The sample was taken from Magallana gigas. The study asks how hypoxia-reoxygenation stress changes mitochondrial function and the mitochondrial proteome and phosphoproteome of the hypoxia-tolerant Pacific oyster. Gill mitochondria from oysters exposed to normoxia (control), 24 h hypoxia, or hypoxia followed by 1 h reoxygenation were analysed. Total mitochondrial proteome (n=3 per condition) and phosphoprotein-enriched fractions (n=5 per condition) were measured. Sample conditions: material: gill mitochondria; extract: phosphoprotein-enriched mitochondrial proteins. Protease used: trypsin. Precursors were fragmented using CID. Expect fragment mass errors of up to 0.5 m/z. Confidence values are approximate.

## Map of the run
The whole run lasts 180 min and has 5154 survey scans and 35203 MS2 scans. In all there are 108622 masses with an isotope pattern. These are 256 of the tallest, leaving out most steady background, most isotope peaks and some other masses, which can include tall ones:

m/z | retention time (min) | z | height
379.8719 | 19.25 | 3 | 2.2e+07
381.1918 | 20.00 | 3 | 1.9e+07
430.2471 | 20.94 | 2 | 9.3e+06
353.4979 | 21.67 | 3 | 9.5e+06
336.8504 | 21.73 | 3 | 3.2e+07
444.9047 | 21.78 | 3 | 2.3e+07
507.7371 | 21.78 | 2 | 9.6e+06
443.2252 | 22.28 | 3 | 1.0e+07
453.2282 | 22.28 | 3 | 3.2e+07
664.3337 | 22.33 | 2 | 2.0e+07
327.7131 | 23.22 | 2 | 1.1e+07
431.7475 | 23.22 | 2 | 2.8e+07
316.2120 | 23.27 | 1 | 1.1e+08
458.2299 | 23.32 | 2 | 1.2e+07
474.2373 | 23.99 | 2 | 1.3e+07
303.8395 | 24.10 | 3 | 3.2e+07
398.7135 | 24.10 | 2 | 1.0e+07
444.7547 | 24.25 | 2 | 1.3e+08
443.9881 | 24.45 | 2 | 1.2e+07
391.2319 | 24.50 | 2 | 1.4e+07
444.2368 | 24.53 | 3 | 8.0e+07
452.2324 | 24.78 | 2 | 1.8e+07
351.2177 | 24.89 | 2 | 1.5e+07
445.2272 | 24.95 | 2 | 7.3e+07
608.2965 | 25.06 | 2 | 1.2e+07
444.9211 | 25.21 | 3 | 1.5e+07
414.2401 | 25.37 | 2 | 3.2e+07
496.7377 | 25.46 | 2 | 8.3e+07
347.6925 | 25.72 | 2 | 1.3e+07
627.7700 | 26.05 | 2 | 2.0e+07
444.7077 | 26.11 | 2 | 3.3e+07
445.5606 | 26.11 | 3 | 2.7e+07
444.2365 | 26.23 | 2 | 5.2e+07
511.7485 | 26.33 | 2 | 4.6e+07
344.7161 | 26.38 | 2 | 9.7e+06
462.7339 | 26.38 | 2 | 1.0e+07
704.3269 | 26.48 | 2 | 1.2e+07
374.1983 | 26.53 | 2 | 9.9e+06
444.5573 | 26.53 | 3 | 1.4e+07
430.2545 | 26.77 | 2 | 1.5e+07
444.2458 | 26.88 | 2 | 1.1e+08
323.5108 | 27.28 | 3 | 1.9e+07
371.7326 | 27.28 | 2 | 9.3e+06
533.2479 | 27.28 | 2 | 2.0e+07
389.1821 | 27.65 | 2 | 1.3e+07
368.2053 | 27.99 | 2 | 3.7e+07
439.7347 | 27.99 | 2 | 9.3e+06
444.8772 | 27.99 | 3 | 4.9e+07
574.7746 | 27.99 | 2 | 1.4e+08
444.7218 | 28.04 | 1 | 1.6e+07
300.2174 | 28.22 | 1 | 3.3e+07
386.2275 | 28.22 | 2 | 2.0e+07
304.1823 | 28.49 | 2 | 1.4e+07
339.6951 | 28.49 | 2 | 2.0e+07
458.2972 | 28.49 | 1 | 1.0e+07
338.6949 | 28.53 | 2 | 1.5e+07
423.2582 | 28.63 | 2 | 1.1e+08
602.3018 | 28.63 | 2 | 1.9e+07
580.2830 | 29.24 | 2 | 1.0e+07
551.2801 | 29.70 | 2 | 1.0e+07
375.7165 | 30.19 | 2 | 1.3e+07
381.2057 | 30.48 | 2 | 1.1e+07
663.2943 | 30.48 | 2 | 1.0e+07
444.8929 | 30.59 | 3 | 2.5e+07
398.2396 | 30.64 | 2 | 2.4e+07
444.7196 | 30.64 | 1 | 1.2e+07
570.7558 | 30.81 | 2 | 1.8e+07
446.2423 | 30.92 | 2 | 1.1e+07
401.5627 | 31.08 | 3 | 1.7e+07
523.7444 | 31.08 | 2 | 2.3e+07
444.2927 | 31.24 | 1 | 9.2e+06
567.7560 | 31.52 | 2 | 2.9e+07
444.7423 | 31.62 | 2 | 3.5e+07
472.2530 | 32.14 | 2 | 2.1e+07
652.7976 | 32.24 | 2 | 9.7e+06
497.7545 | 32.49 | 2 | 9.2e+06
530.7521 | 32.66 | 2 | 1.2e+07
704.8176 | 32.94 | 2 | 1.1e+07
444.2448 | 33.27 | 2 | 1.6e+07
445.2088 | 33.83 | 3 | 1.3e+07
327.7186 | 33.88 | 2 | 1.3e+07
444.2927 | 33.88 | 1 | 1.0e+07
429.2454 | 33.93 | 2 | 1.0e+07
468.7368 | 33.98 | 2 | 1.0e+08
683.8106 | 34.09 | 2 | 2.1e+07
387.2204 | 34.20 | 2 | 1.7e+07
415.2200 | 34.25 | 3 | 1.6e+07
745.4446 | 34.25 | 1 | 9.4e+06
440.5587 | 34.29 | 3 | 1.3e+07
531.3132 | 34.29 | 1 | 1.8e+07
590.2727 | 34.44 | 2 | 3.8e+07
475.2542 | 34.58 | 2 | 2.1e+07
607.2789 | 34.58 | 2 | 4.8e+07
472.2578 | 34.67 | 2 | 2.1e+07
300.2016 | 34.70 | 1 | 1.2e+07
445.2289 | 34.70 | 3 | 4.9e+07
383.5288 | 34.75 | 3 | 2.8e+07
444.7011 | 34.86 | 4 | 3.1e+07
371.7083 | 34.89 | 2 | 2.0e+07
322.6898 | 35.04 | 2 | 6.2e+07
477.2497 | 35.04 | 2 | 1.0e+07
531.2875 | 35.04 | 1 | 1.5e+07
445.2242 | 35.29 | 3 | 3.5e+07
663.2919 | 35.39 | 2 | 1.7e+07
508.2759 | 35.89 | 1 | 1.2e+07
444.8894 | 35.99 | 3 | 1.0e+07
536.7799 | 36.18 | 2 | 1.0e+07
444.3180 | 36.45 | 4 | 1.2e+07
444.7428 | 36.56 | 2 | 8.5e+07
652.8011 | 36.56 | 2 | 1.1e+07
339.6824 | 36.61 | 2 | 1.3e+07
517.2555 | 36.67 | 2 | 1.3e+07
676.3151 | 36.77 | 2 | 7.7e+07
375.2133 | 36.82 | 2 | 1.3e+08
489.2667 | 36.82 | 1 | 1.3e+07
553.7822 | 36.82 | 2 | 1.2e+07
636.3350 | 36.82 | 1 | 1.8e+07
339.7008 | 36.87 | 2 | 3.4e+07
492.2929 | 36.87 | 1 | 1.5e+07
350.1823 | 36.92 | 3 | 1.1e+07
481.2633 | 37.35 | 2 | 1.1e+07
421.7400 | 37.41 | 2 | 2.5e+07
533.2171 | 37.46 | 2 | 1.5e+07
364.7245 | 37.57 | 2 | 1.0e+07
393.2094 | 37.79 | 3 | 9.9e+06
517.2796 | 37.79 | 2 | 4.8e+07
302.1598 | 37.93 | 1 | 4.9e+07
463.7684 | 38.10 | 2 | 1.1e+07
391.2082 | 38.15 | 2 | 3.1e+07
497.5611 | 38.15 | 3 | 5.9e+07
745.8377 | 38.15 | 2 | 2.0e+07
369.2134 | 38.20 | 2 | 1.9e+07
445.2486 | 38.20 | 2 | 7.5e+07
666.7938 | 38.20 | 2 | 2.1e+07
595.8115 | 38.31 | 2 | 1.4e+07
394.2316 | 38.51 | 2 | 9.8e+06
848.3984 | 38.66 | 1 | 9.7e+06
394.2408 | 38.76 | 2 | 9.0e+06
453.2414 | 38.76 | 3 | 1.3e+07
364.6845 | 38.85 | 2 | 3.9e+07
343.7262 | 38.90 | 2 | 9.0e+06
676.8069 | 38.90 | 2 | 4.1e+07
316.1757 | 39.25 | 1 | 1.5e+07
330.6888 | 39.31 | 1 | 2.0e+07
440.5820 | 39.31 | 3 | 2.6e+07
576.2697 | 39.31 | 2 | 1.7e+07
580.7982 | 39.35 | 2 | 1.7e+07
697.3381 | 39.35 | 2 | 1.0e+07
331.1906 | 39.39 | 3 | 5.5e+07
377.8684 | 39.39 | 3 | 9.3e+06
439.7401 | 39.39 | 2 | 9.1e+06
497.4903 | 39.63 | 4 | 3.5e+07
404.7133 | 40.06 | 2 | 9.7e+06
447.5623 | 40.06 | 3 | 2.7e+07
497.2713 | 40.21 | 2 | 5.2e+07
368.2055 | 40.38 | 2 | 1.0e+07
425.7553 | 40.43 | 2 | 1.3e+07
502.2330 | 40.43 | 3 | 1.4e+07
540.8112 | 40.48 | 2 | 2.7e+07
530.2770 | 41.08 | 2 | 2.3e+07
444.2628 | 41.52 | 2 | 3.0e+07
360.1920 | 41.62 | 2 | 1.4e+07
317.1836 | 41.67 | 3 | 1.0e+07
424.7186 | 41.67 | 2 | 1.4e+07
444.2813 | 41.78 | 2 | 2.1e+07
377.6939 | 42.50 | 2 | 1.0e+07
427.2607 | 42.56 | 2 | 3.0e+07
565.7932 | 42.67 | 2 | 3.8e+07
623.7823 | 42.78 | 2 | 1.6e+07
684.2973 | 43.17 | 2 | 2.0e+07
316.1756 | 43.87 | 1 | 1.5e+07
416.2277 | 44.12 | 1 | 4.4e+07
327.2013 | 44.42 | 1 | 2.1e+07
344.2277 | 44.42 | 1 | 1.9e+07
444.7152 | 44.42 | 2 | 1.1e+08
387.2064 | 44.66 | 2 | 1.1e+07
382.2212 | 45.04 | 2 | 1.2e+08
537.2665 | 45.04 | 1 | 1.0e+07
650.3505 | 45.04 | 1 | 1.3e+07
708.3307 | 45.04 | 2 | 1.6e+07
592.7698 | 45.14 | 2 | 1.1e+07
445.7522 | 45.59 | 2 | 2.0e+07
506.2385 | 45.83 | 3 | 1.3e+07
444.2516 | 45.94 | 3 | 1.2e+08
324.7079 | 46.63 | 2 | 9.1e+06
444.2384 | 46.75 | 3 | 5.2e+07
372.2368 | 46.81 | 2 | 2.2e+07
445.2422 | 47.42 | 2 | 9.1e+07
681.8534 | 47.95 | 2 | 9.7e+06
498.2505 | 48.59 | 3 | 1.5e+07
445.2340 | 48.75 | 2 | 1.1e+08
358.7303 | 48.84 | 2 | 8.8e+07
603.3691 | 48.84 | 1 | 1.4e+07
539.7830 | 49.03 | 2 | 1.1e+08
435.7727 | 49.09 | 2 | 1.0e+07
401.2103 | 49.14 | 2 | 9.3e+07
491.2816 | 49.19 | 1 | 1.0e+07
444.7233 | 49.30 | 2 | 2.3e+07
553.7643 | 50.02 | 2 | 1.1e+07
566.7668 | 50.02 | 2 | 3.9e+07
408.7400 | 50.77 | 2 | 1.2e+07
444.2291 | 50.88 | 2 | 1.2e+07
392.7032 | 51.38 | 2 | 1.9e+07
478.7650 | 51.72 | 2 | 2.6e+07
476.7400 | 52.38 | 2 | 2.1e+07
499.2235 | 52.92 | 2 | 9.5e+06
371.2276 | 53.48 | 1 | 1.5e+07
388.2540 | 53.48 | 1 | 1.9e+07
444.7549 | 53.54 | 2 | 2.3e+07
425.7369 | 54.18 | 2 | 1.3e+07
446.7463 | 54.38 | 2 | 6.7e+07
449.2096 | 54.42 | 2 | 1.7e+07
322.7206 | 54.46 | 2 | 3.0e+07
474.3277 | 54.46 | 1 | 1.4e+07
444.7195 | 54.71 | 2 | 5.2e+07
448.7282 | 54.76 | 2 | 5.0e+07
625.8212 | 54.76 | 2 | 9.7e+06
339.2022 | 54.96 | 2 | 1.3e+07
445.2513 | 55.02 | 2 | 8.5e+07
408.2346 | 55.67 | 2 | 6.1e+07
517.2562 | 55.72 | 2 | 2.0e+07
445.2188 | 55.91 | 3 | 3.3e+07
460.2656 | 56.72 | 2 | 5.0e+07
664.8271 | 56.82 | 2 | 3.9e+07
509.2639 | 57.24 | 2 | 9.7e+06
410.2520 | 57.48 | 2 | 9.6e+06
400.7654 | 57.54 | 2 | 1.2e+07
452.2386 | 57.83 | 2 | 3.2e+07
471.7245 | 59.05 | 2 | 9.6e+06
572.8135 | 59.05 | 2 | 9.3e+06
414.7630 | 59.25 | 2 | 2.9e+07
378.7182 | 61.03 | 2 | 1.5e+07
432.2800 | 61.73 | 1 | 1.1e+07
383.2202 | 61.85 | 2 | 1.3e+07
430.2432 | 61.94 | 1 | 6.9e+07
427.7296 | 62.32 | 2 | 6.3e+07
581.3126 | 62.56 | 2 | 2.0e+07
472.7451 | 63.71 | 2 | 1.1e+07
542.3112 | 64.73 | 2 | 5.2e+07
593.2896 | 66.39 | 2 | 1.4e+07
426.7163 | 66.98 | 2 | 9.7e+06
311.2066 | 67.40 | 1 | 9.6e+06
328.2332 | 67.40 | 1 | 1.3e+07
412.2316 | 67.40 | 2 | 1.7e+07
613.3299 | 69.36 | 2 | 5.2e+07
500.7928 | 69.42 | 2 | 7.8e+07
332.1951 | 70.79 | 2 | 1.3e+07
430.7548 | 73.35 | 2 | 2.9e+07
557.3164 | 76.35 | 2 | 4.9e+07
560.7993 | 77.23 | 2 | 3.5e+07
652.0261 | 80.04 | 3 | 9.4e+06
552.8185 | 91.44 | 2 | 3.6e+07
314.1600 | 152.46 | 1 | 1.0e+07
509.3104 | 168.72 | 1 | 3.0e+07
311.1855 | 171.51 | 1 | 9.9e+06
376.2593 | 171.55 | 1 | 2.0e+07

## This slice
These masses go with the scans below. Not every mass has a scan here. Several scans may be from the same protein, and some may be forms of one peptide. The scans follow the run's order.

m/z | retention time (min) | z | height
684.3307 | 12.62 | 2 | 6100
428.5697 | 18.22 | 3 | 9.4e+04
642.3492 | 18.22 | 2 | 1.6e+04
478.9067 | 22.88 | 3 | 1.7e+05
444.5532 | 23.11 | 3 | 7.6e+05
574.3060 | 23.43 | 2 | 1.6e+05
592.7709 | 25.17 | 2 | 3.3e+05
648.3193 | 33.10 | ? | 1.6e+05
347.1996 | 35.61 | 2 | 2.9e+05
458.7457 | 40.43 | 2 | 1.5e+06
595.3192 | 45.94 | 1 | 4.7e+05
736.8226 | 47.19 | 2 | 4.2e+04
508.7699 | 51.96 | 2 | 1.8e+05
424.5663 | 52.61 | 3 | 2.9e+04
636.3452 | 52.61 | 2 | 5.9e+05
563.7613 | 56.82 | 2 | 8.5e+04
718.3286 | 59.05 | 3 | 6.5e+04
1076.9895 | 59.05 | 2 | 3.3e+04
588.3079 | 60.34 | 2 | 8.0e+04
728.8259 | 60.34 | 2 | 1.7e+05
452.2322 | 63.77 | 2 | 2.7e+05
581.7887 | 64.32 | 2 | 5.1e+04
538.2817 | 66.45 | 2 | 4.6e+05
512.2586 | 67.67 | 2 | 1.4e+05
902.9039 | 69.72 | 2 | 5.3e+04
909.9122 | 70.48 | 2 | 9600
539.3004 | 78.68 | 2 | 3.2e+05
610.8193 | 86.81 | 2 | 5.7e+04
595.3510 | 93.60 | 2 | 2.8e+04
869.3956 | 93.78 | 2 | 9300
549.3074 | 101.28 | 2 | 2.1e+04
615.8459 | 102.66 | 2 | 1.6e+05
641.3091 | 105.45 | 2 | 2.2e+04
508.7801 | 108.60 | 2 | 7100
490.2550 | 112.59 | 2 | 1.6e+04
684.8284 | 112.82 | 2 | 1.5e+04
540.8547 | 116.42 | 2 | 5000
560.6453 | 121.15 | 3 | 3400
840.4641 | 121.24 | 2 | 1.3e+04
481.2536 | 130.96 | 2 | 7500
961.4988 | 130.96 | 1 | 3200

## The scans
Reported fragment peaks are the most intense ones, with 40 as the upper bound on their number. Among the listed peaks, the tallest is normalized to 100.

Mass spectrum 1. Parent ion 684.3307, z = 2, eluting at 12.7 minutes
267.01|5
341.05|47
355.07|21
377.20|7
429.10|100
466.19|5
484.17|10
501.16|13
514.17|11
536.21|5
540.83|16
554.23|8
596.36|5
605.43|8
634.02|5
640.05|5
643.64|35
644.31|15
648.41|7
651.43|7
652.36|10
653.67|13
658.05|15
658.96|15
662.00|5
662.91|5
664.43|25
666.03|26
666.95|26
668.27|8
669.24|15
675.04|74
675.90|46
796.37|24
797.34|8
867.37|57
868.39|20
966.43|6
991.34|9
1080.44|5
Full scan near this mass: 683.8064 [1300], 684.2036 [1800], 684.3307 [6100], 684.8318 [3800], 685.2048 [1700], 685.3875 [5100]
Peptide call: TGENVANPAHTEK [near certain]
From: adenylate kinase (CGI_10026893, K1R282, Magallana gigas)
Assignments:
675.04	p-H2O 2+
867.37	y8
796.37	y7
868.39	y8 M+1
540.83	y10 2+
669.24	b7-NH3
501.16	b5
514.17	y4
484.17	b5-NH3
991.34	b10
605.43	y11 2+
668.27	b7-H2O
554.23	b6-H2O
797.34	y7 M+1
377.20	y3
966.43	y9
596.36	y11-H2O 2+
1080.44	y10
634.02	y12 2+

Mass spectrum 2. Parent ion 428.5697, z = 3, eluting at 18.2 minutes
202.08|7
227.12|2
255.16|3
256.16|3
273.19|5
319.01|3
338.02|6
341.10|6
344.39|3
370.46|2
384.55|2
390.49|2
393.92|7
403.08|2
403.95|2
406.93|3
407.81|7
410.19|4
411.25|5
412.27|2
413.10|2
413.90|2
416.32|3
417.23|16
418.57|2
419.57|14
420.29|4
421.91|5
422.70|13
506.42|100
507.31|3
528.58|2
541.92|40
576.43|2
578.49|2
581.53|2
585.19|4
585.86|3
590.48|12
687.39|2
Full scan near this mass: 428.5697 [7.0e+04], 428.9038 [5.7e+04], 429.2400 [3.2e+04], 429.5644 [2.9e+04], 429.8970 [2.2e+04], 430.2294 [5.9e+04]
Peptide call: NSAPVKPSEGIGK [near certain]
From: Caspase family p20 domain-containing protein (A0A8W8LBF6, Magallana gigas)
Assignments:
506.42	y10 2+
541.92	y11 2+
422.70	p-H2O 3+
590.48	y6
202.08	b2
273.19	b3
255.16	b3-H2O
344.39	y7 2+

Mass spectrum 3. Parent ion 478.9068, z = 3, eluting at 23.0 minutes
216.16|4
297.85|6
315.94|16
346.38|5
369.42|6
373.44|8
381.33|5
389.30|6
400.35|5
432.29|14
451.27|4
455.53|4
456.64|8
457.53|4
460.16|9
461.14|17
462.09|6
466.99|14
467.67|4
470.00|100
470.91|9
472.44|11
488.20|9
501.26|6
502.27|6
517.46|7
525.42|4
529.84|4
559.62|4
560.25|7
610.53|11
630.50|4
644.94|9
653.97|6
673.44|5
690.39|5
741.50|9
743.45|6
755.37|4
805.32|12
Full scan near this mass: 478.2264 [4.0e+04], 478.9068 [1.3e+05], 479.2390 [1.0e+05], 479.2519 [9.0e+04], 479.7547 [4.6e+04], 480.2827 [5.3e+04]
Peptide call: RSEDSDDIKIEK [near certain]
From: Y+L amino acid transporter 2 (A0A8W8L4H5, Magallana gigas)
Assignments:
470.00	b4-H2O
315.94	y5 2+
805.32	b7
470.91	b4-H2O M+1
644.94	b11 2+
460.16	b8 2+ or a4
488.20	b4
373.44	y6 2+
517.46	y4
389.30	y3
690.39	b6
216.16	a2
630.50	y5

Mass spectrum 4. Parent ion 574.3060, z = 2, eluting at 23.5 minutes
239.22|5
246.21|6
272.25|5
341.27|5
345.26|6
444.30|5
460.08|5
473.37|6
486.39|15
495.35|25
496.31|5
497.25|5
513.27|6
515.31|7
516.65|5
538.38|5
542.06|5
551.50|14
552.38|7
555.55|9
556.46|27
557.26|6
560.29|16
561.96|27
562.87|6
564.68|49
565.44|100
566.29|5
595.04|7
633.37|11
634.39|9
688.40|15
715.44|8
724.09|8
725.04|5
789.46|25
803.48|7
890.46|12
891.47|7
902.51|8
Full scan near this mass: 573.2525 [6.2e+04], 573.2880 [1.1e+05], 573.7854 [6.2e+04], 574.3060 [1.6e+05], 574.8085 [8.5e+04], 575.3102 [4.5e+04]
Peptide call: SASLTQSQVAR [near certain]
From: non-specific serine/threonine protein kinase (CGI_10019329, K1RSF1, Magallana gigas)
Assignments:
565.44	p-H2O 2+
495.35	y9 2+
789.46	y7
560.29	y5
486.39	y9-H2O 2+
688.40	y6
902.51	y8 or b9
803.48	b8
345.26	y3
473.37	y4
341.27	b4-H2O

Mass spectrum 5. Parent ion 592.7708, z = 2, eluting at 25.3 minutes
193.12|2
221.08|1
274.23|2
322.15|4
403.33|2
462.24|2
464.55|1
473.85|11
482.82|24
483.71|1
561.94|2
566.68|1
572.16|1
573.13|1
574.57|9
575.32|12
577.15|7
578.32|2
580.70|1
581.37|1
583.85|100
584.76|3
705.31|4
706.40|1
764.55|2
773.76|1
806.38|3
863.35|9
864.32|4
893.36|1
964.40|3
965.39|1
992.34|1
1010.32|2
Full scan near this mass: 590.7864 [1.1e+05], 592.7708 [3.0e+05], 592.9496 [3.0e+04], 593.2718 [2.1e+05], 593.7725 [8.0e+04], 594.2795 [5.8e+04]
Peptide call: GYTGTQC(+71.04)EVR [likely]
From: Fibropellin-1 (A0A8W8JHD7, Magallana gigas), if the peptide is right
Assignments:
583.85	p-H2O 2+
482.82	y8 2+
473.85	y8-H2O 2+
863.35	y7
577.15	y4
322.15	b3
705.31	y5
864.32	y7 M+1
964.40	y8
806.38	y6
578.32	y4 M+1
1010.32	b9
193.12	a2
965.39	y8 M+1
706.40	y5 M+1
221.08	b2
893.36	b8-H2O

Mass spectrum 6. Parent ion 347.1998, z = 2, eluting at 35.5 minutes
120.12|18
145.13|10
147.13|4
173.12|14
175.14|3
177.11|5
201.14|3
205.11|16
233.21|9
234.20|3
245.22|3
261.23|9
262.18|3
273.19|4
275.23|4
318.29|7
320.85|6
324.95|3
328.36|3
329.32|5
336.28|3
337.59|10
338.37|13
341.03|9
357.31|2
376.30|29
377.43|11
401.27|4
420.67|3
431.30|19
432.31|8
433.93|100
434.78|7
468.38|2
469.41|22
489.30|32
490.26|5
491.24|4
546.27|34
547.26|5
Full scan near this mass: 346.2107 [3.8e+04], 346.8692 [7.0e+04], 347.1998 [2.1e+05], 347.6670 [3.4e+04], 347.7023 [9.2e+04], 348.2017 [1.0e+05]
Peptide call: FGITAGK [near certain]
From: Glycogen debranching enzyme (A0A8W8NU04, Magallana gigas)
Assignments:
546.27	y6
489.30	y5
376.30	y4
205.11	b2
338.37	p-H2O 2+
318.29	b3
177.11	a2
490.26	b5
547.26	b6
275.23	y3
401.27	b4-H2O
147.13	y1
245.22	y5 2+

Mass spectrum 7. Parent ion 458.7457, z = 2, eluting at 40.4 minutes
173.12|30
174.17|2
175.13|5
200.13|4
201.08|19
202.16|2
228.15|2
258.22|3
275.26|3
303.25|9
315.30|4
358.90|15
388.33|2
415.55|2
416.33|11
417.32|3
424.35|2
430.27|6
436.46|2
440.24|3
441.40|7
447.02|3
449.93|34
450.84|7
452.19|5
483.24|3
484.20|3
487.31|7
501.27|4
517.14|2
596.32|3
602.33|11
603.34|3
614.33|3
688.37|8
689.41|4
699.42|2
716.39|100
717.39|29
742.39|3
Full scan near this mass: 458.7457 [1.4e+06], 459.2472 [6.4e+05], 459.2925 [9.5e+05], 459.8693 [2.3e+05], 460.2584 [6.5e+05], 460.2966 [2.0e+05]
Peptide call: SINDALQR [near certain]
From: Carnitinyl-CoA dehydratase (A0A8W8NFF3, Magallana gigas)
Assignments:
716.39	y6
449.93	p-H2O 2+
173.12	a2
717.39	y6 M+1
201.08	b2
358.90	y6 2+
602.33	y5
416.33	y3
303.25	y2
487.31	y4
430.27	b4
175.13	y1
315.30	b3
501.27	b5
596.32	b6-H2O
742.39	b7
614.33	b6
603.34	y5 M+1
483.24	b5-H2O
417.32	y3 M+1

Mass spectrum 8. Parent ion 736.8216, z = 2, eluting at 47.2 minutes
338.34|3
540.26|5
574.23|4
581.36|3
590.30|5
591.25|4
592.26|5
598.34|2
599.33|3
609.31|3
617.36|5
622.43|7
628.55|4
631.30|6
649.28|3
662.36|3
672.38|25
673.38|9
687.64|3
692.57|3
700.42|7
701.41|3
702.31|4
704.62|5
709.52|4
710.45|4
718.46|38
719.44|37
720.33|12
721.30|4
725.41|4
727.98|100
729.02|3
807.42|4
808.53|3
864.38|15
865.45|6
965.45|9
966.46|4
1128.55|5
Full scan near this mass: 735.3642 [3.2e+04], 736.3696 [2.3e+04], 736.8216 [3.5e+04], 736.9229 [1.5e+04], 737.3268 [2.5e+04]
Peptide call: QSEYTGAPVM(+15.99)MDK [toss-up]; QSEYTGAPVMM(+15.99)DK [toss-up]
The peaks do not settle the modification site.
From: Fibropellin-1 (A0A8W8JHD7, Magallana gigas)
Assignments, assuming the first:
727.98	p-H2O 2+
864.38	y8
965.45	y9
865.45	y8 M+1
540.26	y4
592.26	b5-NH3
1128.55	y10
966.46	y9 M+1
807.42	y7
581.36	a5
609.31	b5
649.28	b6-NH3

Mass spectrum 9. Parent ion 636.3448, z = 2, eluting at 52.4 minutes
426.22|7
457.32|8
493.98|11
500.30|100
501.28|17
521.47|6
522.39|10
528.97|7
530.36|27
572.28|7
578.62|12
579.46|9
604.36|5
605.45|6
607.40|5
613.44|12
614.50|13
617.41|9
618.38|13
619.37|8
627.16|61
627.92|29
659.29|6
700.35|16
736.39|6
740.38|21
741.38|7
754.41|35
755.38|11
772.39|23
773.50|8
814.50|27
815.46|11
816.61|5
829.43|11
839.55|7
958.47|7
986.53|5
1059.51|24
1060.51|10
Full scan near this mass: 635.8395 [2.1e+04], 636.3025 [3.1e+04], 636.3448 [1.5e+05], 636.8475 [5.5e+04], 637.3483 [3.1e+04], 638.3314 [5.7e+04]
Peptide call: VITEESIPGAQK [near certain]
From: Carnitinyl-CoA dehydratase (A0A8W8NFF3, Magallana gigas)
Assignments:
500.30	y5
627.16	p-H2O 2+
754.41	b7-H2O
530.36	y10 2+
1059.51	y10
772.39	b7
501.28	y5 M+1
700.35	y7
613.44	y6
755.38	b7-H2O M+1
829.43	y8
1060.51	y10 M+1
773.50	b7 M+1
572.28	b5
958.47	y9
426.22	b4-NH3
659.29	b6

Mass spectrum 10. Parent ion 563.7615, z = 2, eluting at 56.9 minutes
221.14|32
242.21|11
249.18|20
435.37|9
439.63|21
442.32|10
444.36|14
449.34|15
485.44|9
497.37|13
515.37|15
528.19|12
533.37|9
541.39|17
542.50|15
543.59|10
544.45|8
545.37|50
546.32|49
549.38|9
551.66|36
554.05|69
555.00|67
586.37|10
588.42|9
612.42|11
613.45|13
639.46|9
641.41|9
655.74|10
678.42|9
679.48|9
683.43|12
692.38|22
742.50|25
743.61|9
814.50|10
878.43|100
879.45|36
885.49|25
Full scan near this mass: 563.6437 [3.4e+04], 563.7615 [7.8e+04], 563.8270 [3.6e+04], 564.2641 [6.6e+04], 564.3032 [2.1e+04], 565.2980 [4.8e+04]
Peptide call: TFWNETSNK [very likely]
From: Caspase family p20 domain-containing protein (A0A8W8LBF6, Magallana gigas)
Assignments:
878.43	y7
879.45	y7 M+1
221.14	a2
692.38	y6
249.18	b2
449.34	y4
435.37	b3
678.42	b5
549.38	b4

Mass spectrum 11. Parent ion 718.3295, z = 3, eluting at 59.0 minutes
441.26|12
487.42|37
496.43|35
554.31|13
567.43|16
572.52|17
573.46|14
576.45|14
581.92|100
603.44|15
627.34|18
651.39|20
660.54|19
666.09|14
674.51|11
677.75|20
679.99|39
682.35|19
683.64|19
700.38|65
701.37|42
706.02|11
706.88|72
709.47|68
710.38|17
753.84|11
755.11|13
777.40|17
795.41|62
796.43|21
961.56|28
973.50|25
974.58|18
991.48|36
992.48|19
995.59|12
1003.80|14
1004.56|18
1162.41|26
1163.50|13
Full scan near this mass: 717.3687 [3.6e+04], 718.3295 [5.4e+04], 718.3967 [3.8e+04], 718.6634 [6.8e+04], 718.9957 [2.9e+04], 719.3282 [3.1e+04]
Peptide call: NPSTNLC(+57.02)TNC(+57.02)PVGTYNNVK [very likely]
From: Fibropellin-1 (A0A8W8JHD7, Magallana gigas)
Assignments:
581.92	b10 2+
795.41	y7
679.99	b12 2+
991.48	y9
496.43	y9 2+
1162.41	b10
796.43	y7 M+1
992.48	y9 M+1
627.34	b6
777.40	y7-H2O
567.43	y10-H2O 2+
576.45	y10 2+
1003.80	b18 2+
1163.50	b10 M+1

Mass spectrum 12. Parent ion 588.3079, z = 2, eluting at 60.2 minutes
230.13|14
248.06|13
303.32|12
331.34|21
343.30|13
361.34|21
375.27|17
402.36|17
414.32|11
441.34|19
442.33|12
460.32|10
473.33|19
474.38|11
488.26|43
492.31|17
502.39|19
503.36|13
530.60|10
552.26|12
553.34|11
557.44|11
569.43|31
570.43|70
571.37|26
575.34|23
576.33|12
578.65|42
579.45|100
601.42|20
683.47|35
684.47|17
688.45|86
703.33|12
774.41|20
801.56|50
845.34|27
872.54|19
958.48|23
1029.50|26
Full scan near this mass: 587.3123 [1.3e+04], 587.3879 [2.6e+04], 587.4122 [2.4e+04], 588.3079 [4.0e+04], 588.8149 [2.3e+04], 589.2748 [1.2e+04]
Peptide call: GDMALSQAALAK [near certain]
From: Copine-8 (A0A8W8MK71, Magallana gigas)
Assignments:
579.45	p-H2O 2+
688.45	y7
801.56	y8
488.26	b5
845.34	b9
1029.50	b11
575.34	b6
958.48	b10
331.34	y3
601.42	y6
774.41	b8
872.54	y9
473.33	y5
502.39	y10 2+
375.27	b4
402.36	y4
703.33	b7
460.32	a5

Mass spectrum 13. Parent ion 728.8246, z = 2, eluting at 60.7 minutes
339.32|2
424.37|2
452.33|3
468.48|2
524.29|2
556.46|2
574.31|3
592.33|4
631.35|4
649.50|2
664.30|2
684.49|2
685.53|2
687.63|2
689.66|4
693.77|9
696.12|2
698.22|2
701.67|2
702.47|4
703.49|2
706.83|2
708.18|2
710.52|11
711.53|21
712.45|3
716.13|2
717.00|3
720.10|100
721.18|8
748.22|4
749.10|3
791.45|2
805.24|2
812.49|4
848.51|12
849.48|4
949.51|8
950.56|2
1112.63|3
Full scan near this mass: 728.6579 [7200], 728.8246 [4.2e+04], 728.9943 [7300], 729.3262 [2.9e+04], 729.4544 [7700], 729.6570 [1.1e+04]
Peptide call: QSEYTGAPVMMDK [near certain]
From: Fibropellin-1 (A0A8W8JHD7, Magallana gigas)
Assignments:
720.10	p-H2O 2+
848.51	y8
949.51	y9
592.33	b5-NH3
702.47	y6-H2O
849.48	y8 M+1
1112.63	y10
524.29	y4
791.45	y7
950.56	y9 M+1

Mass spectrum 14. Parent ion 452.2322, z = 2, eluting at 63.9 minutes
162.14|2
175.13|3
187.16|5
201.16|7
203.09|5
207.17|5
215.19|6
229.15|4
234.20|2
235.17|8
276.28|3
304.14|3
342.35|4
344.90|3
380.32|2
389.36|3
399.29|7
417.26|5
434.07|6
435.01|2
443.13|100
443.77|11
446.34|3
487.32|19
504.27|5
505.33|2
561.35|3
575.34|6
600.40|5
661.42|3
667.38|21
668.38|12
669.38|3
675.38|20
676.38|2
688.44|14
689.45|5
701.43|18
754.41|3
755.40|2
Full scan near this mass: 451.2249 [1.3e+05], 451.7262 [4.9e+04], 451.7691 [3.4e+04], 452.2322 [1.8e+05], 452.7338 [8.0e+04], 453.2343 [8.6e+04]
Peptide call: SDTLPGWK [very likely]
From: medium-chain acyl-CoA ligase (A0A8W8JF63, Magallana gigas)
Assignments:
443.13	p-H2O 2+
487.32	y4
701.43	y6
399.29	b4-H2O
600.40	y5
203.09	b2
417.26	b4
304.14	b3
175.13	a2

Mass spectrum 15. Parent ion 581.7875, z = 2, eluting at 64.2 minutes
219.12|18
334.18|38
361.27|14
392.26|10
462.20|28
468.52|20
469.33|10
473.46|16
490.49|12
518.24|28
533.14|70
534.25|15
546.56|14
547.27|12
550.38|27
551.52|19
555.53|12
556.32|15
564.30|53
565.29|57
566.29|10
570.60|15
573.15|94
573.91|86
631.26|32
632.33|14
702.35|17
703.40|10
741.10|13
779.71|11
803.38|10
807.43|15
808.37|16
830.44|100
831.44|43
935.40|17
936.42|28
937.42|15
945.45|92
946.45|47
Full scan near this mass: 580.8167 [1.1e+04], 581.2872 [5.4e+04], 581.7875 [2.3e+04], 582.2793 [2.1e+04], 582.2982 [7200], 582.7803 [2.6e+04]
Peptide call: not identified

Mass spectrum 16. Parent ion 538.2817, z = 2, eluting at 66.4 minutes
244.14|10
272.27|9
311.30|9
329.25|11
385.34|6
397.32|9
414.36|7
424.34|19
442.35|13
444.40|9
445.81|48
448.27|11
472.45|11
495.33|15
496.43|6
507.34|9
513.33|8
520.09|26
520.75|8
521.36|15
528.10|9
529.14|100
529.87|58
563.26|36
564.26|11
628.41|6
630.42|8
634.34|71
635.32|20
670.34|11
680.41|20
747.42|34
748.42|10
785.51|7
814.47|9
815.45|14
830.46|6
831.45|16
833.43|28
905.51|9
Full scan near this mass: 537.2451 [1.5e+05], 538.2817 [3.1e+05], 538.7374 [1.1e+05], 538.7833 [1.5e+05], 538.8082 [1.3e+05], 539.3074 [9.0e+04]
Peptide call: LGGTLADC(+57.02)IR [near certain]
From: Arginine kinase (A0A8W8JJL1, Magallana gigas)
Assignments:
529.14	p-H2O 2+
634.34	y5
563.26	y4
747.42	y6
635.32	y5 M+1
424.34	b5-H2O
831.45	y7-NH3
495.33	b6-H2O
442.35	b5
448.27	y3
564.26	y4 M+1
329.25	b4
748.42	y6 M+1
905.51	y8
311.30	b4-H2O
513.33	b6
414.36	a5
628.41	b7
830.46	y7-H2O
496.43	b6-H2O M+1

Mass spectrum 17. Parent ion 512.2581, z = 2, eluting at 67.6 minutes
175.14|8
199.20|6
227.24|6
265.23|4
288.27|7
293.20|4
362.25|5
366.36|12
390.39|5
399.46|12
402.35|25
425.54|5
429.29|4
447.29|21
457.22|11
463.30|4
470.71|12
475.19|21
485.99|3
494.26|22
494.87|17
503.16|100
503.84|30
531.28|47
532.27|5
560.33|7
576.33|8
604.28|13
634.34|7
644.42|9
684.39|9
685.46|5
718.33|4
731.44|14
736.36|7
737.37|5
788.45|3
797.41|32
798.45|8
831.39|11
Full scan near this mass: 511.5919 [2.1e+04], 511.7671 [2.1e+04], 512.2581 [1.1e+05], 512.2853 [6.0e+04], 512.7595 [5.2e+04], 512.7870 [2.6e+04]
Peptide call: EYSLENIR [near certain]
From: Regulator of G-protein signaling 7 (A0A8W8NE60, Magallana gigas)
Assignments:
503.16	p-H2O 2+
531.28	y4
402.35	y3
475.19	b4-H2O
731.44	y6
604.28	b5-H2O
366.36	y6 2+
831.39	b7-H2O
644.42	y5
175.14	y1
736.36	b6
288.27	y2
532.27	y4 M+1
362.25	b3-H2O
718.33	b6-H2O
265.23	a2
293.20	b2

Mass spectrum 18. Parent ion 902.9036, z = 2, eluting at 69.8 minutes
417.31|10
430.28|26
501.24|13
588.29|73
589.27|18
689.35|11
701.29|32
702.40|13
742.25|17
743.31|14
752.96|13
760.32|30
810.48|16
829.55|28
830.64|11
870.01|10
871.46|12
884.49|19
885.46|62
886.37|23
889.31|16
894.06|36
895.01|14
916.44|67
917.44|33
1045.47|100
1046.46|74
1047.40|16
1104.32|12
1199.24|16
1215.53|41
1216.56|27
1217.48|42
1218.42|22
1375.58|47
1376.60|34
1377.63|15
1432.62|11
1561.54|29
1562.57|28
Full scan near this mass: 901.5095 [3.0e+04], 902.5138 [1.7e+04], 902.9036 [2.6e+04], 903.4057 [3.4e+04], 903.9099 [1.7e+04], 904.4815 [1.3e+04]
Peptide call: GQDEC(+57.02)GIESQISAGEPK [near certain]
From: Cathepsin B-like cysteine proteinase (CGI_10027022, K1QS40, Magallana gigas)
Assignments:
1045.47	y10
1046.46	y10 M+1
588.29	y6
916.44	y9
1375.58	y13
1217.48	b11
1215.53	y12
894.06	p-H2O 2+
1376.60	y13 M+1
917.44	y9 M+1
701.29	y7
760.32	b7
1561.54	b15
829.55	y8
1562.57	b15 M+1
1216.56	y12 M+1
430.28	y4 or b4
1218.42	b11 M+1
589.27	y6 M+1
742.25	b7-H2O
889.31	b8
810.48	y15 2+
501.24	y5
752.96	y14 2+
702.40	y7 M+1
1104.32	b10
830.64	y8 M+1
1432.62	b14

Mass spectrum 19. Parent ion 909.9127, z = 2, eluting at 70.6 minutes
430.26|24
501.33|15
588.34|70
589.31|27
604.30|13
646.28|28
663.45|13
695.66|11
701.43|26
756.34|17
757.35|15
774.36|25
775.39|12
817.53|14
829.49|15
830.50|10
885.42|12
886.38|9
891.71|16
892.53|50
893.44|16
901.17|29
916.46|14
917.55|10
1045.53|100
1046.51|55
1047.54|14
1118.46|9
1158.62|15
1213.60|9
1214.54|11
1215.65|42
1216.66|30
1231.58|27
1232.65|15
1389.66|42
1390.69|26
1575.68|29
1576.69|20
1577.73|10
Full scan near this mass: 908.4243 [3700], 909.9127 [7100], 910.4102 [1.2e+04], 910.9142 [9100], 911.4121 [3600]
Compared with scan 18, this peptide measures about 14.02 Da heavier. Recurring here: scan 18's y5, y6, y7, y8, y9, y10 and y12. Moved by the same mass, divided by the ion's charge: that scan's b7 to 774.36, b10 to 1118.46, b11 to 1231.58, b15 to 1575.68, y15 2+ to 817.53.
Peptide call: GQDEC(+71.04)GIESQISAGEPK [very likely]
From: Cathepsin B-like cysteine proteinase (CGI_10027022, K1QS40, Magallana gigas)
Assignments:
1045.53	y10
588.34	y6
1046.51	y10 M+1
1389.66	y13 or b13
1215.65	y12
1216.66	y12 M+1
901.17	p-H2O 2+
1575.68	b15
1231.58	b11
589.31	y6 M+1
701.43	y7
774.36	b7
430.26	y4 or b4
1576.69	b15 M+1
756.34	b7-H2O
1232.65	b11 M+1
1158.62	y11
829.49	y8
501.33	y5
916.46	y9
817.53	y15 2+
604.30	b5
885.42	b8-H2O
775.39	b7 M+1
695.66	y13 2+
1214.54	b11-NH3
917.55	y9 M+1
830.50	y8 M+1
1118.46	b10
1213.60	b11-H2O

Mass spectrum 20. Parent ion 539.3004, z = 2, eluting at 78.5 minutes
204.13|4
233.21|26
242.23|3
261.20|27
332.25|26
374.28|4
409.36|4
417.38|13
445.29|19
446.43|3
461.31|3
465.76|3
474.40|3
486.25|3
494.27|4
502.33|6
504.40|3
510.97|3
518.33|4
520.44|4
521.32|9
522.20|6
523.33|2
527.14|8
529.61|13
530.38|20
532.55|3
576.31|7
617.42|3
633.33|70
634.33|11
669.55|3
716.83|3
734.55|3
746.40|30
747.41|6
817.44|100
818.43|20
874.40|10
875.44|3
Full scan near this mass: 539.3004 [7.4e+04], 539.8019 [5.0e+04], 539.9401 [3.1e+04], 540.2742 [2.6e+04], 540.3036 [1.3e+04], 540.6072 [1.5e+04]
Peptide call: FLALGDSAVGK [near certain]
From: small monomeric GTPase (A0A8W8MZS9, Magallana gigas)
Assignments:
817.44	y9
633.33	y7
746.40	y8
261.20	b2
332.25	b3
233.21	a2
530.38	p-H2O 2+
818.43	y9 M+1
445.29	b4
417.38	a4
634.33	y7 M+1
874.40	b9
576.31	y6
502.33	b5
204.13	y2
409.36	y9 2+
374.28	y4
875.44	b9 M+1
465.76	y10 2+
461.31	y5
446.43	b4 M+1
617.42	b6
474.40	a5

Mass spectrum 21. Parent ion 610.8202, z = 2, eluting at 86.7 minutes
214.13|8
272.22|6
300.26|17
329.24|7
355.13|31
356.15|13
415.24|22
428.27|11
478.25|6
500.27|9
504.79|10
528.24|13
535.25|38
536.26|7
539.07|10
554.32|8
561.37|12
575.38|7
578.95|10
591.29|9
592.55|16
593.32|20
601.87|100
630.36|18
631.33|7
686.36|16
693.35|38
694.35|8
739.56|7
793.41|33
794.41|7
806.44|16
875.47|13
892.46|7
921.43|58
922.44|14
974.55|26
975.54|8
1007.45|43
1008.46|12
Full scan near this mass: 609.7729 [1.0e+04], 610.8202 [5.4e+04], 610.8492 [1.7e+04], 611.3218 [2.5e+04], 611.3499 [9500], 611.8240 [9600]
Peptide call: LWDLSAGTTTR [very likely]
From: Small ribosomal subunit protein RACK1 (CGI_10025934, K1RV41, Magallana gigas)
Assignments:
601.87	p-H2O 2+
921.43	y9
535.25	y5
693.35	y7
415.24	b3
300.26	b2
686.36	b6
806.44	y8
922.44	y9 M+1
528.24	b4
500.27	a4
554.32	y10 2+
694.35	y7 M+1
536.26	y5 M+1
478.25	y4
272.22	a2

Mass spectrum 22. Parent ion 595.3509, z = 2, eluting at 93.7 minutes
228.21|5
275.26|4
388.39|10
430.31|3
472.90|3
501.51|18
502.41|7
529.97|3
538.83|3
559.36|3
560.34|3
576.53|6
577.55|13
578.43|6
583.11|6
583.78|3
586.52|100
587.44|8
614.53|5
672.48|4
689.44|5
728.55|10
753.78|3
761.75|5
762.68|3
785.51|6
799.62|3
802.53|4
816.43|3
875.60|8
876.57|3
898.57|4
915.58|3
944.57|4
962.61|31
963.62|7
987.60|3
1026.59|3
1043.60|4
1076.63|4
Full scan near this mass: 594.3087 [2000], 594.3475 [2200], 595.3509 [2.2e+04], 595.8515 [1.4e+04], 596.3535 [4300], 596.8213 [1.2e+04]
Peptide call: INSFNILIQK [near certain]
From: Y+L amino acid transporter 2 (A0A8W8L4H5, Magallana gigas)
Assignments:
586.52	p-H2O 2+
962.61	y8
501.51	y4
388.39	y3
728.55	y6
875.60	y7
963.62	y8 M+1
502.41	y4 M+1
785.51	b7-NH3
228.21	b2
614.53	y5
689.44	b6
672.48	b6-NH3
802.53	b7
275.26	y2
1076.63	y9
898.57	b8-NH3
1043.60	b9
944.57	y8-H2O
915.58	b8
559.36	b5-NH3
876.57	y7 M+1
1026.59	b9-NH3

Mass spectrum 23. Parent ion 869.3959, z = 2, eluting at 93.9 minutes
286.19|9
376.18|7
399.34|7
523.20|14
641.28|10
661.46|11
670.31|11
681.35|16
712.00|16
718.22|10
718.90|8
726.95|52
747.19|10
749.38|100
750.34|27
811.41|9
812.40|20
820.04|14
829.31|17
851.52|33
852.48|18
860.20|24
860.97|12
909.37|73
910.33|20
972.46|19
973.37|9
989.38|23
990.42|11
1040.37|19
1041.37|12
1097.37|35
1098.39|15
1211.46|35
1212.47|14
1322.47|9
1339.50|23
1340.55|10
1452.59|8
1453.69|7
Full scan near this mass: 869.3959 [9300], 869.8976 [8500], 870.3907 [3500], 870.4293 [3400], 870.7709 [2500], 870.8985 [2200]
Peptide call: VWIQNGMC(+57.02)PEFNSR [near certain]
From: Uncharacterized protein (A0A8W8MQT2, Magallana gigas)
Assignments:
749.38	y6
909.37	y7
726.95	y12 2+
1211.46	y10
1097.37	y9
750.34	y6 M+1
860.20	p-H2O 2+
1339.50	y11
989.38	b8
910.33	y7 M+1
812.40	b7-NH3
1040.37	y8
829.31	b7
681.35	b6-NH3
1098.39	y9 M+1
820.04	y13 2+
1212.47	y10 M+1
523.20	y4
1041.37	y8 M+1
670.31	a6 or y11 2+
990.42	b8 M+1
661.46	y11-H2O 2+
1340.55	y11 M+1
641.28	b5
286.19	b2
1322.47	y11-NH3
1452.59	y12
1453.69	y12 M+1
376.18	y3
399.34	b3

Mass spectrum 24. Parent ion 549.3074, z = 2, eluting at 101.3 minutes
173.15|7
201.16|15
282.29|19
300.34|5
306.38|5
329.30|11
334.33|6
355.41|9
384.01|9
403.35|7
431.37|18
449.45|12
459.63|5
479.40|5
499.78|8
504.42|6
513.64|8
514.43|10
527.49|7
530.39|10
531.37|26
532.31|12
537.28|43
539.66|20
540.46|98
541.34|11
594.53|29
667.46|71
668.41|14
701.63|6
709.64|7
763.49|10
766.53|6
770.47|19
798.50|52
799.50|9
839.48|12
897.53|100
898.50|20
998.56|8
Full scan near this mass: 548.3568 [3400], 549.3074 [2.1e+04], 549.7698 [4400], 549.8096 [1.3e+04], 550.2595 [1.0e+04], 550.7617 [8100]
Peptide call: VTVMPFYLK [very likely]
From: ApaG domain-containing protein (A0A8W8K2N2, Magallana gigas)
Assignments:
897.53	y7
540.46	p-H2O 2+
667.46	y5
798.50	y6
898.50	y7 M+1
282.29	b3-H2O
431.37	b4
201.16	b2
668.41	y5 M+1
449.45	y7 2+
799.50	y6 M+1
499.78	y8 2+
998.56	y8
403.35	a4
173.15	a2
334.33	y5 2+
300.34	b3

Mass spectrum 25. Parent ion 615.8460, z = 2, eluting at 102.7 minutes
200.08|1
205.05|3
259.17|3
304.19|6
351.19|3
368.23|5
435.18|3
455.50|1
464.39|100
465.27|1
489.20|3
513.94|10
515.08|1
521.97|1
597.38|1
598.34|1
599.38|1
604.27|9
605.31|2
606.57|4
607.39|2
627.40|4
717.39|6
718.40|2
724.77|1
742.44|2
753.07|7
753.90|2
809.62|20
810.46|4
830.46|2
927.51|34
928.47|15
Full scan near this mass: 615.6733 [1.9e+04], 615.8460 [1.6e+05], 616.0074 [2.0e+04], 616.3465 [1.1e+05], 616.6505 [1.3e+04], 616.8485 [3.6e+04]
Peptide call: FGVPLIDGGTVR [near certain]
From: Carnitinyl-CoA dehydratase (A0A8W8NFF3, Magallana gigas)
Assignments:
464.39	y9 2+
927.51	y9
928.47	y9 M+1
513.94	y10 2+
604.27	y6
717.39	y7
304.19	b3
627.40	b6
489.20	y5
205.05	b2
605.31	y6 M+1
742.44	b7
718.40	y7 M+1

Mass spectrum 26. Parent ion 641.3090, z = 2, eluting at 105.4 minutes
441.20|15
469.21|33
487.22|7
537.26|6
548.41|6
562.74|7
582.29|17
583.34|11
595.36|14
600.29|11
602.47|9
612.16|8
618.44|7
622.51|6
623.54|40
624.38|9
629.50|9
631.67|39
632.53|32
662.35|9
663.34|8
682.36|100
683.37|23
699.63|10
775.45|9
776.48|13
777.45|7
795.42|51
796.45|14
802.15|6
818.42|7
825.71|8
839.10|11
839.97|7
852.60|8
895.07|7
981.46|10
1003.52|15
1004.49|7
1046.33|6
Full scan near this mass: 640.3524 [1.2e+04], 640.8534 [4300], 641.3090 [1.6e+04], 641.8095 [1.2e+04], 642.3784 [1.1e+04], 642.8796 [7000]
Peptide call: EGNWLSDYVAK [near certain]
From: Glycogen debranching enzyme (A0A8W8NU04, Magallana gigas)
Assignments:
682.36	y6
795.42	y7
469.21	b4-H2O
683.37	y6 M+1
582.29	b5-H2O
796.45	y7 M+1
595.36	y5
600.29	b5
981.46	y8
487.22	b4
1046.33	b9-H2O
548.41	y9 2+

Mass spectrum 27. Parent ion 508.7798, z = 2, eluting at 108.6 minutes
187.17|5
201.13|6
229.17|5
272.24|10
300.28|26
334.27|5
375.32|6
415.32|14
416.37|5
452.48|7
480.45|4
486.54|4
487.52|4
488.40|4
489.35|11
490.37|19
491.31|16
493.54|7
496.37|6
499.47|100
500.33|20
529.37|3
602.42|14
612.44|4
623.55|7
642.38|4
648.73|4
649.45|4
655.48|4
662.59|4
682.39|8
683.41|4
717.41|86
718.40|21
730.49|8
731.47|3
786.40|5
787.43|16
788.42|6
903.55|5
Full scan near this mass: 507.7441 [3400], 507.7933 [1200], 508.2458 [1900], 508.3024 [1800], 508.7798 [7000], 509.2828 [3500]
Peptide call: LWDLNSLR [near certain]
From: Sperm-associated antigen 16 protein (A0A8W8NFH1, Magallana gigas)
Assignments:
499.47	p-H2O 2+
717.41	y6
300.28	b2
718.40	y6 M+1
415.32	b3
602.42	y5
489.35	y4
272.24	a2
452.48	y7 2+
375.32	y3
903.55	y7
416.37	b3 M+1
642.38	b5

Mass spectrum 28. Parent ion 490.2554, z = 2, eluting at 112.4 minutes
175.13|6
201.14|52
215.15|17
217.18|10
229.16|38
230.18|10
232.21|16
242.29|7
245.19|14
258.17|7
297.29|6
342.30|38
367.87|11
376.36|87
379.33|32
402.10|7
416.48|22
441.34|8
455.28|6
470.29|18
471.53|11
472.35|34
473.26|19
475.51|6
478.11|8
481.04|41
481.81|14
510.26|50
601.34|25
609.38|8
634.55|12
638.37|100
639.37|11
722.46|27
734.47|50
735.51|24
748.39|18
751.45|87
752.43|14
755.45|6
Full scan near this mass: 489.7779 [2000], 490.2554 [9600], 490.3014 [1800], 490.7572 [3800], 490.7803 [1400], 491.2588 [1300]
Peptide call: DIIQMFGR [near certain]
From: Caspase family p20 domain-containing protein (A0A8W8LBF6, Magallana gigas)
Assignments:
638.37	y5
751.45	y6
376.36	y6 2+
201.14	a2
510.26	y4
481.04	p-H2O 2+
229.16	b2
342.30	b3
379.33	y3
601.34	b5
748.39	b6
470.29	b4
215.15	y2-NH3
232.21	y2
752.43	y6 M+1
639.37	y5 M+1
175.13	y1

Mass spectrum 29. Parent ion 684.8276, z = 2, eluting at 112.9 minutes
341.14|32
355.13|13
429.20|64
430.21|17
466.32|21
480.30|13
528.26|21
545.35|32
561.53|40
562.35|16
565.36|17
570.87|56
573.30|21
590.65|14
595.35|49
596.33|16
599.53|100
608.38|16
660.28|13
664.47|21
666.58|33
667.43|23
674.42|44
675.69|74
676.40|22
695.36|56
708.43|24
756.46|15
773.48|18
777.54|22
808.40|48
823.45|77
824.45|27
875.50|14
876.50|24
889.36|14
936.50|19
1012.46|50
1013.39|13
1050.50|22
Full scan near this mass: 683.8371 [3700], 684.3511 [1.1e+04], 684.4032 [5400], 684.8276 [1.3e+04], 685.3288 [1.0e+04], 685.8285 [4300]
Peptide call: DIQGFLSQDMSK [near certain]
From: Uncharacterized protein (A0A8W8MC12, Magallana gigas)
Assignments:
675.69	p-H2O 2+
695.36	y6
570.87	y10 2+
1012.46	y9
808.40	y7
674.42	b6
608.38	y5
889.36	b8
480.30	y4
1013.39	y9 M+1

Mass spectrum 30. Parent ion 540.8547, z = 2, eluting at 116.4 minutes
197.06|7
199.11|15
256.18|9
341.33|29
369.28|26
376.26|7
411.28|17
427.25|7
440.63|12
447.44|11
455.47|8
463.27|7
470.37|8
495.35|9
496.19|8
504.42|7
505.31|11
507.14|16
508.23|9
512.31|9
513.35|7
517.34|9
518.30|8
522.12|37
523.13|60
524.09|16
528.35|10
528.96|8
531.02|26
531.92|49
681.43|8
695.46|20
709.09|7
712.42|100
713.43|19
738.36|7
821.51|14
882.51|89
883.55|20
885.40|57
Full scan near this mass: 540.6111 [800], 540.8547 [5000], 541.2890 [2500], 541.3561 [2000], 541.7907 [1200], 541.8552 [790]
Peptide call: VVGLPLELIK [very likely]
From: Fe2OG dioxygenase domain-containing protein (A0A8W8NIA3, Magallana gigas)
Assignments:
712.42	y6
882.51	y8
531.92	p-H2O 2+
369.28	b4
883.55	y8 M+1
695.46	y6-NH3
713.43	y6 M+1
199.11	b2
821.51	b8
256.18	b3

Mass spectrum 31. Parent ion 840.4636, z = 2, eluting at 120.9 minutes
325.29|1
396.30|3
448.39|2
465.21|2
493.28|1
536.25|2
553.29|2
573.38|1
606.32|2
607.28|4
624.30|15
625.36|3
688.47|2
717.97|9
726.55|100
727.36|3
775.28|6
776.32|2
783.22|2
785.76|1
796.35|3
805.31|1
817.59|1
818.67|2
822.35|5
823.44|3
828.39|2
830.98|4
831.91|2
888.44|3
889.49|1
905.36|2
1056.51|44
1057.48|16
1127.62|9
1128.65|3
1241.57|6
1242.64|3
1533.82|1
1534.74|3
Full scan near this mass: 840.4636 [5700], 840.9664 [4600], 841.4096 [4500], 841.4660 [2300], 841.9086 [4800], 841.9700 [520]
Peptide call: DLPLNAPALSDVEVVK [near certain]
From: 39S ribosomal protein L37, mitochondrial (A0A8W8L4U2, Magallana gigas)
Assignments:
726.55	y14 2+
1056.51	y10
1057.48	y10 M+1
624.30	b6
1127.62	y11
1241.57	y12
607.28	b6-NH3
1128.65	y11 M+1
625.36	b6 M+1
1242.64	y12 M+1
783.22	y15 2+
536.25	b5-NH3
573.38	y5
1533.82	b15

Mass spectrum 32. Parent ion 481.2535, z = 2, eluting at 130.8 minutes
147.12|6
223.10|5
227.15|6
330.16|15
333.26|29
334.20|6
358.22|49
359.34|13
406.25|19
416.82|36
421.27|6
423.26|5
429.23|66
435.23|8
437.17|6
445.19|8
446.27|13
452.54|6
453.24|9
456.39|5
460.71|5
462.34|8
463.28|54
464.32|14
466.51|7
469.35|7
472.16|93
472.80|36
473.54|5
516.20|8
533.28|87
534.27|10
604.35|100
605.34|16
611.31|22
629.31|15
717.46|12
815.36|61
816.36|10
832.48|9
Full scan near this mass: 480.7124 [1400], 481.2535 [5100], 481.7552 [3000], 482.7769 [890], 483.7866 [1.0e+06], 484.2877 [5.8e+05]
Peptide call: (+42.01)-SDLASLWK [near certain]
From: a variant or close relative of Arginine kinase (A0A8W8JJL1, Magallana gigas)
Assignments:
604.35	y5
472.16	p-H2O 2+
533.28	y4
429.23	b4
815.36	b7
358.22	b3
416.82	y7 2+
333.26	y2
611.31	b6-H2O
605.34	y5 M+1
330.16	a3
629.31	b6
446.27	y3
717.46	y6
816.36	b7 M+1
534.27	y4 M+1
832.48	y7
516.20	b5
147.12	y1
227.15	b2-H2O

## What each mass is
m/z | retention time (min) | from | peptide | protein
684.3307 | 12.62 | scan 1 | TGENVANPAHTEK | adenylate kinase (K1R282)
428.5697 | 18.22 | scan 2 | NSAPVKPSEGIGK | Caspase family p20 domain-containing protein (A0A8W8LBF6)
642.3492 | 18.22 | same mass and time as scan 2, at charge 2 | NSAPVKPSEGIGK | Caspase family p20 domain-containing protein (A0A8W8LBF6)
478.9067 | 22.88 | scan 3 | RSEDSDDIKIEK | Y+L amino acid transporter 2 (A0A8W8L4H5)
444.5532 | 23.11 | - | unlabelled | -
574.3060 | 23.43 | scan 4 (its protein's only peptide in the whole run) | SASLTQSQVAR | non-specific serine/threonine protein kinase (K1RSF1) (rests on one peptide)
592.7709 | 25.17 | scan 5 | GYTGTQC(+71.04)EVR (uncertain) | Fibropellin-1 (A0A8W8JHD7), if the peptide is right
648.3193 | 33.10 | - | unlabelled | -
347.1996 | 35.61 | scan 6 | FGITAGK | Glycogen debranching enzyme (A0A8W8NU04)
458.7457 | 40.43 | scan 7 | SINDALQR | Carnitinyl-CoA dehydratase (A0A8W8NFF3)
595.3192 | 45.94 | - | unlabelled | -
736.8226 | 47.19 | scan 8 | QSEYTGAPVM(+15.99)MDK (site uncertain) | Fibropellin-1 (A0A8W8JHD7)
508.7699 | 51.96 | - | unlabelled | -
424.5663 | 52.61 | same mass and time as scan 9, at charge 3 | VITEESIPGAQK | Carnitinyl-CoA dehydratase (A0A8W8NFF3)
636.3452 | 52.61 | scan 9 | VITEESIPGAQK | Carnitinyl-CoA dehydratase (A0A8W8NFF3)
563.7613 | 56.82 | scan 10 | TFWNETSNK | Caspase family p20 domain-containing protein (A0A8W8LBF6)
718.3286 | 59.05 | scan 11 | NPSTNLC(+57.02)TNC(+57.02)PVGTYNNVK | Fibropellin-1 (A0A8W8JHD7)
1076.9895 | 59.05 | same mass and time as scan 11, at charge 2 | NPSTNLC(+57.02)TNC(+57.02)PVGTYNNVK | Fibropellin-1 (A0A8W8JHD7)
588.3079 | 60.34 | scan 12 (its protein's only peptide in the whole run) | GDMALSQAALAK | Copine-8 (A0A8W8MK71) (rests on one peptide)
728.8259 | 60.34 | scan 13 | QSEYTGAPVMMDK | Fibropellin-1 (A0A8W8JHD7)
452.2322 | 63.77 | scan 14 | SDTLPGWK | medium-chain acyl-CoA ligase (A0A8W8JF63)
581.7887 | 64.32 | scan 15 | unlabelled | -
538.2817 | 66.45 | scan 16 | LGGTLADC(+57.02)IR | Arginine kinase (A0A8W8JJL1)
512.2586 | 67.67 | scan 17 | EYSLENIR | Regulator of G-protein signaling 7 (A0A8W8NE60)
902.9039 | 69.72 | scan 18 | GQDEC(+57.02)GIESQISAGEPK | Cathepsin B-like cysteine proteinase (K1QS40)
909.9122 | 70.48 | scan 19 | GQDEC(+71.04)GIESQISAGEPK | Cathepsin B-like cysteine proteinase (K1QS40)
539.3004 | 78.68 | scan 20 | FLALGDSAVGK | small monomeric GTPase (A0A8W8MZS9)
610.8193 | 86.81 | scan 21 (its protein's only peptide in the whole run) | LWDLSAGTTTR | Small ribosomal subunit protein RACK1 (K1RV41) (rests on one peptide)
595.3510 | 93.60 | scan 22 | INSFNILIQK | Y+L amino acid transporter 2 (A0A8W8L4H5)
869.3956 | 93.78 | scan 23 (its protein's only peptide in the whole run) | VWIQNGMC(+57.02)PEFNSR | Uncharacterized protein (A0A8W8MQT2) (rests on one peptide)
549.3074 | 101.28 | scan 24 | VTVMPFYLK | ApaG domain-containing protein (A0A8W8K2N2)
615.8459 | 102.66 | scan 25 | FGVPLIDGGTVR | Carnitinyl-CoA dehydratase (A0A8W8NFF3)
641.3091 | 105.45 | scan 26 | EGNWLSDYVAK | Glycogen debranching enzyme (A0A8W8NU04)
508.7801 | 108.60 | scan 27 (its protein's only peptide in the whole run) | LWDLNSLR | Sperm-associated antigen 16 protein (A0A8W8NFH1) (rests on one peptide)
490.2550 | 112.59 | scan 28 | DIIQMFGR | Caspase family p20 domain-containing protein (A0A8W8LBF6)
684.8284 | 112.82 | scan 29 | DIQGFLSQDMSK | Uncharacterized protein (A0A8W8MC12)
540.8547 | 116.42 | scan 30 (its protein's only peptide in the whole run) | VVGLPLELIK | Fe2OG dioxygenase domain-containing protein (A0A8W8NIA3) (rests on one peptide)
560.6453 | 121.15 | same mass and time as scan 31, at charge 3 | DLPLNAPALSDVEVVK | 39S ribosomal protein L37, mitochondrial (A0A8W8L4U2)
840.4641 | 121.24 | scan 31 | DLPLNAPALSDVEVVK | 39S ribosomal protein L37, mitochondrial (A0A8W8L4U2)
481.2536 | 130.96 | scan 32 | (+42.01)-SDLASLWK | a variant or close relative of Arginine kinase (A0A8W8JJL1)
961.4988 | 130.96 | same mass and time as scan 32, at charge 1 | (+42.01)-SDLASLWK | a variant or close relative of Arginine kinase (A0A8W8JJL1)

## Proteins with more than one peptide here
- Scans 2, 10 and 28: 3 peptides of Caspase family p20 domain-containing protein (A0A8W8LBF6, Magallana gigas). These scans cover residues 72-80, 353-365 and 388-395 of its 682 residues.
- Scans 3 and 22: 2 peptides of Y+L amino acid transporter 2 (A0A8W8L4H5, Magallana gigas). These scans cover residues 5-16 and 460-469 of its 485 residues.
- Scans 6 and 26: 2 peptides of Glycogen debranching enzyme (A0A8W8NU04, Magallana gigas). These scans cover residues 736-742 and 998-1008 of its 1587 residues.
- Scans 7, 9 and 25: 3 peptides of Carnitinyl-CoA dehydratase (A0A8W8NFF3, Magallana gigas). These scans cover residues 165-176, 251-258 and 266-277 of its 300 residues.
- Scans 8, 11 and 13: 2 peptides of Fibropellin-1 (A0A8W8JHD7, Magallana gigas). These scans cover residues 3714-3732 and 3989-4001 of its 4053 residues. Scan 5 may belong here too.
- Scans 16 and 32: 2 peptides of Arginine kinase (A0A8W8JJL1, Magallana gigas) or of its close relatives.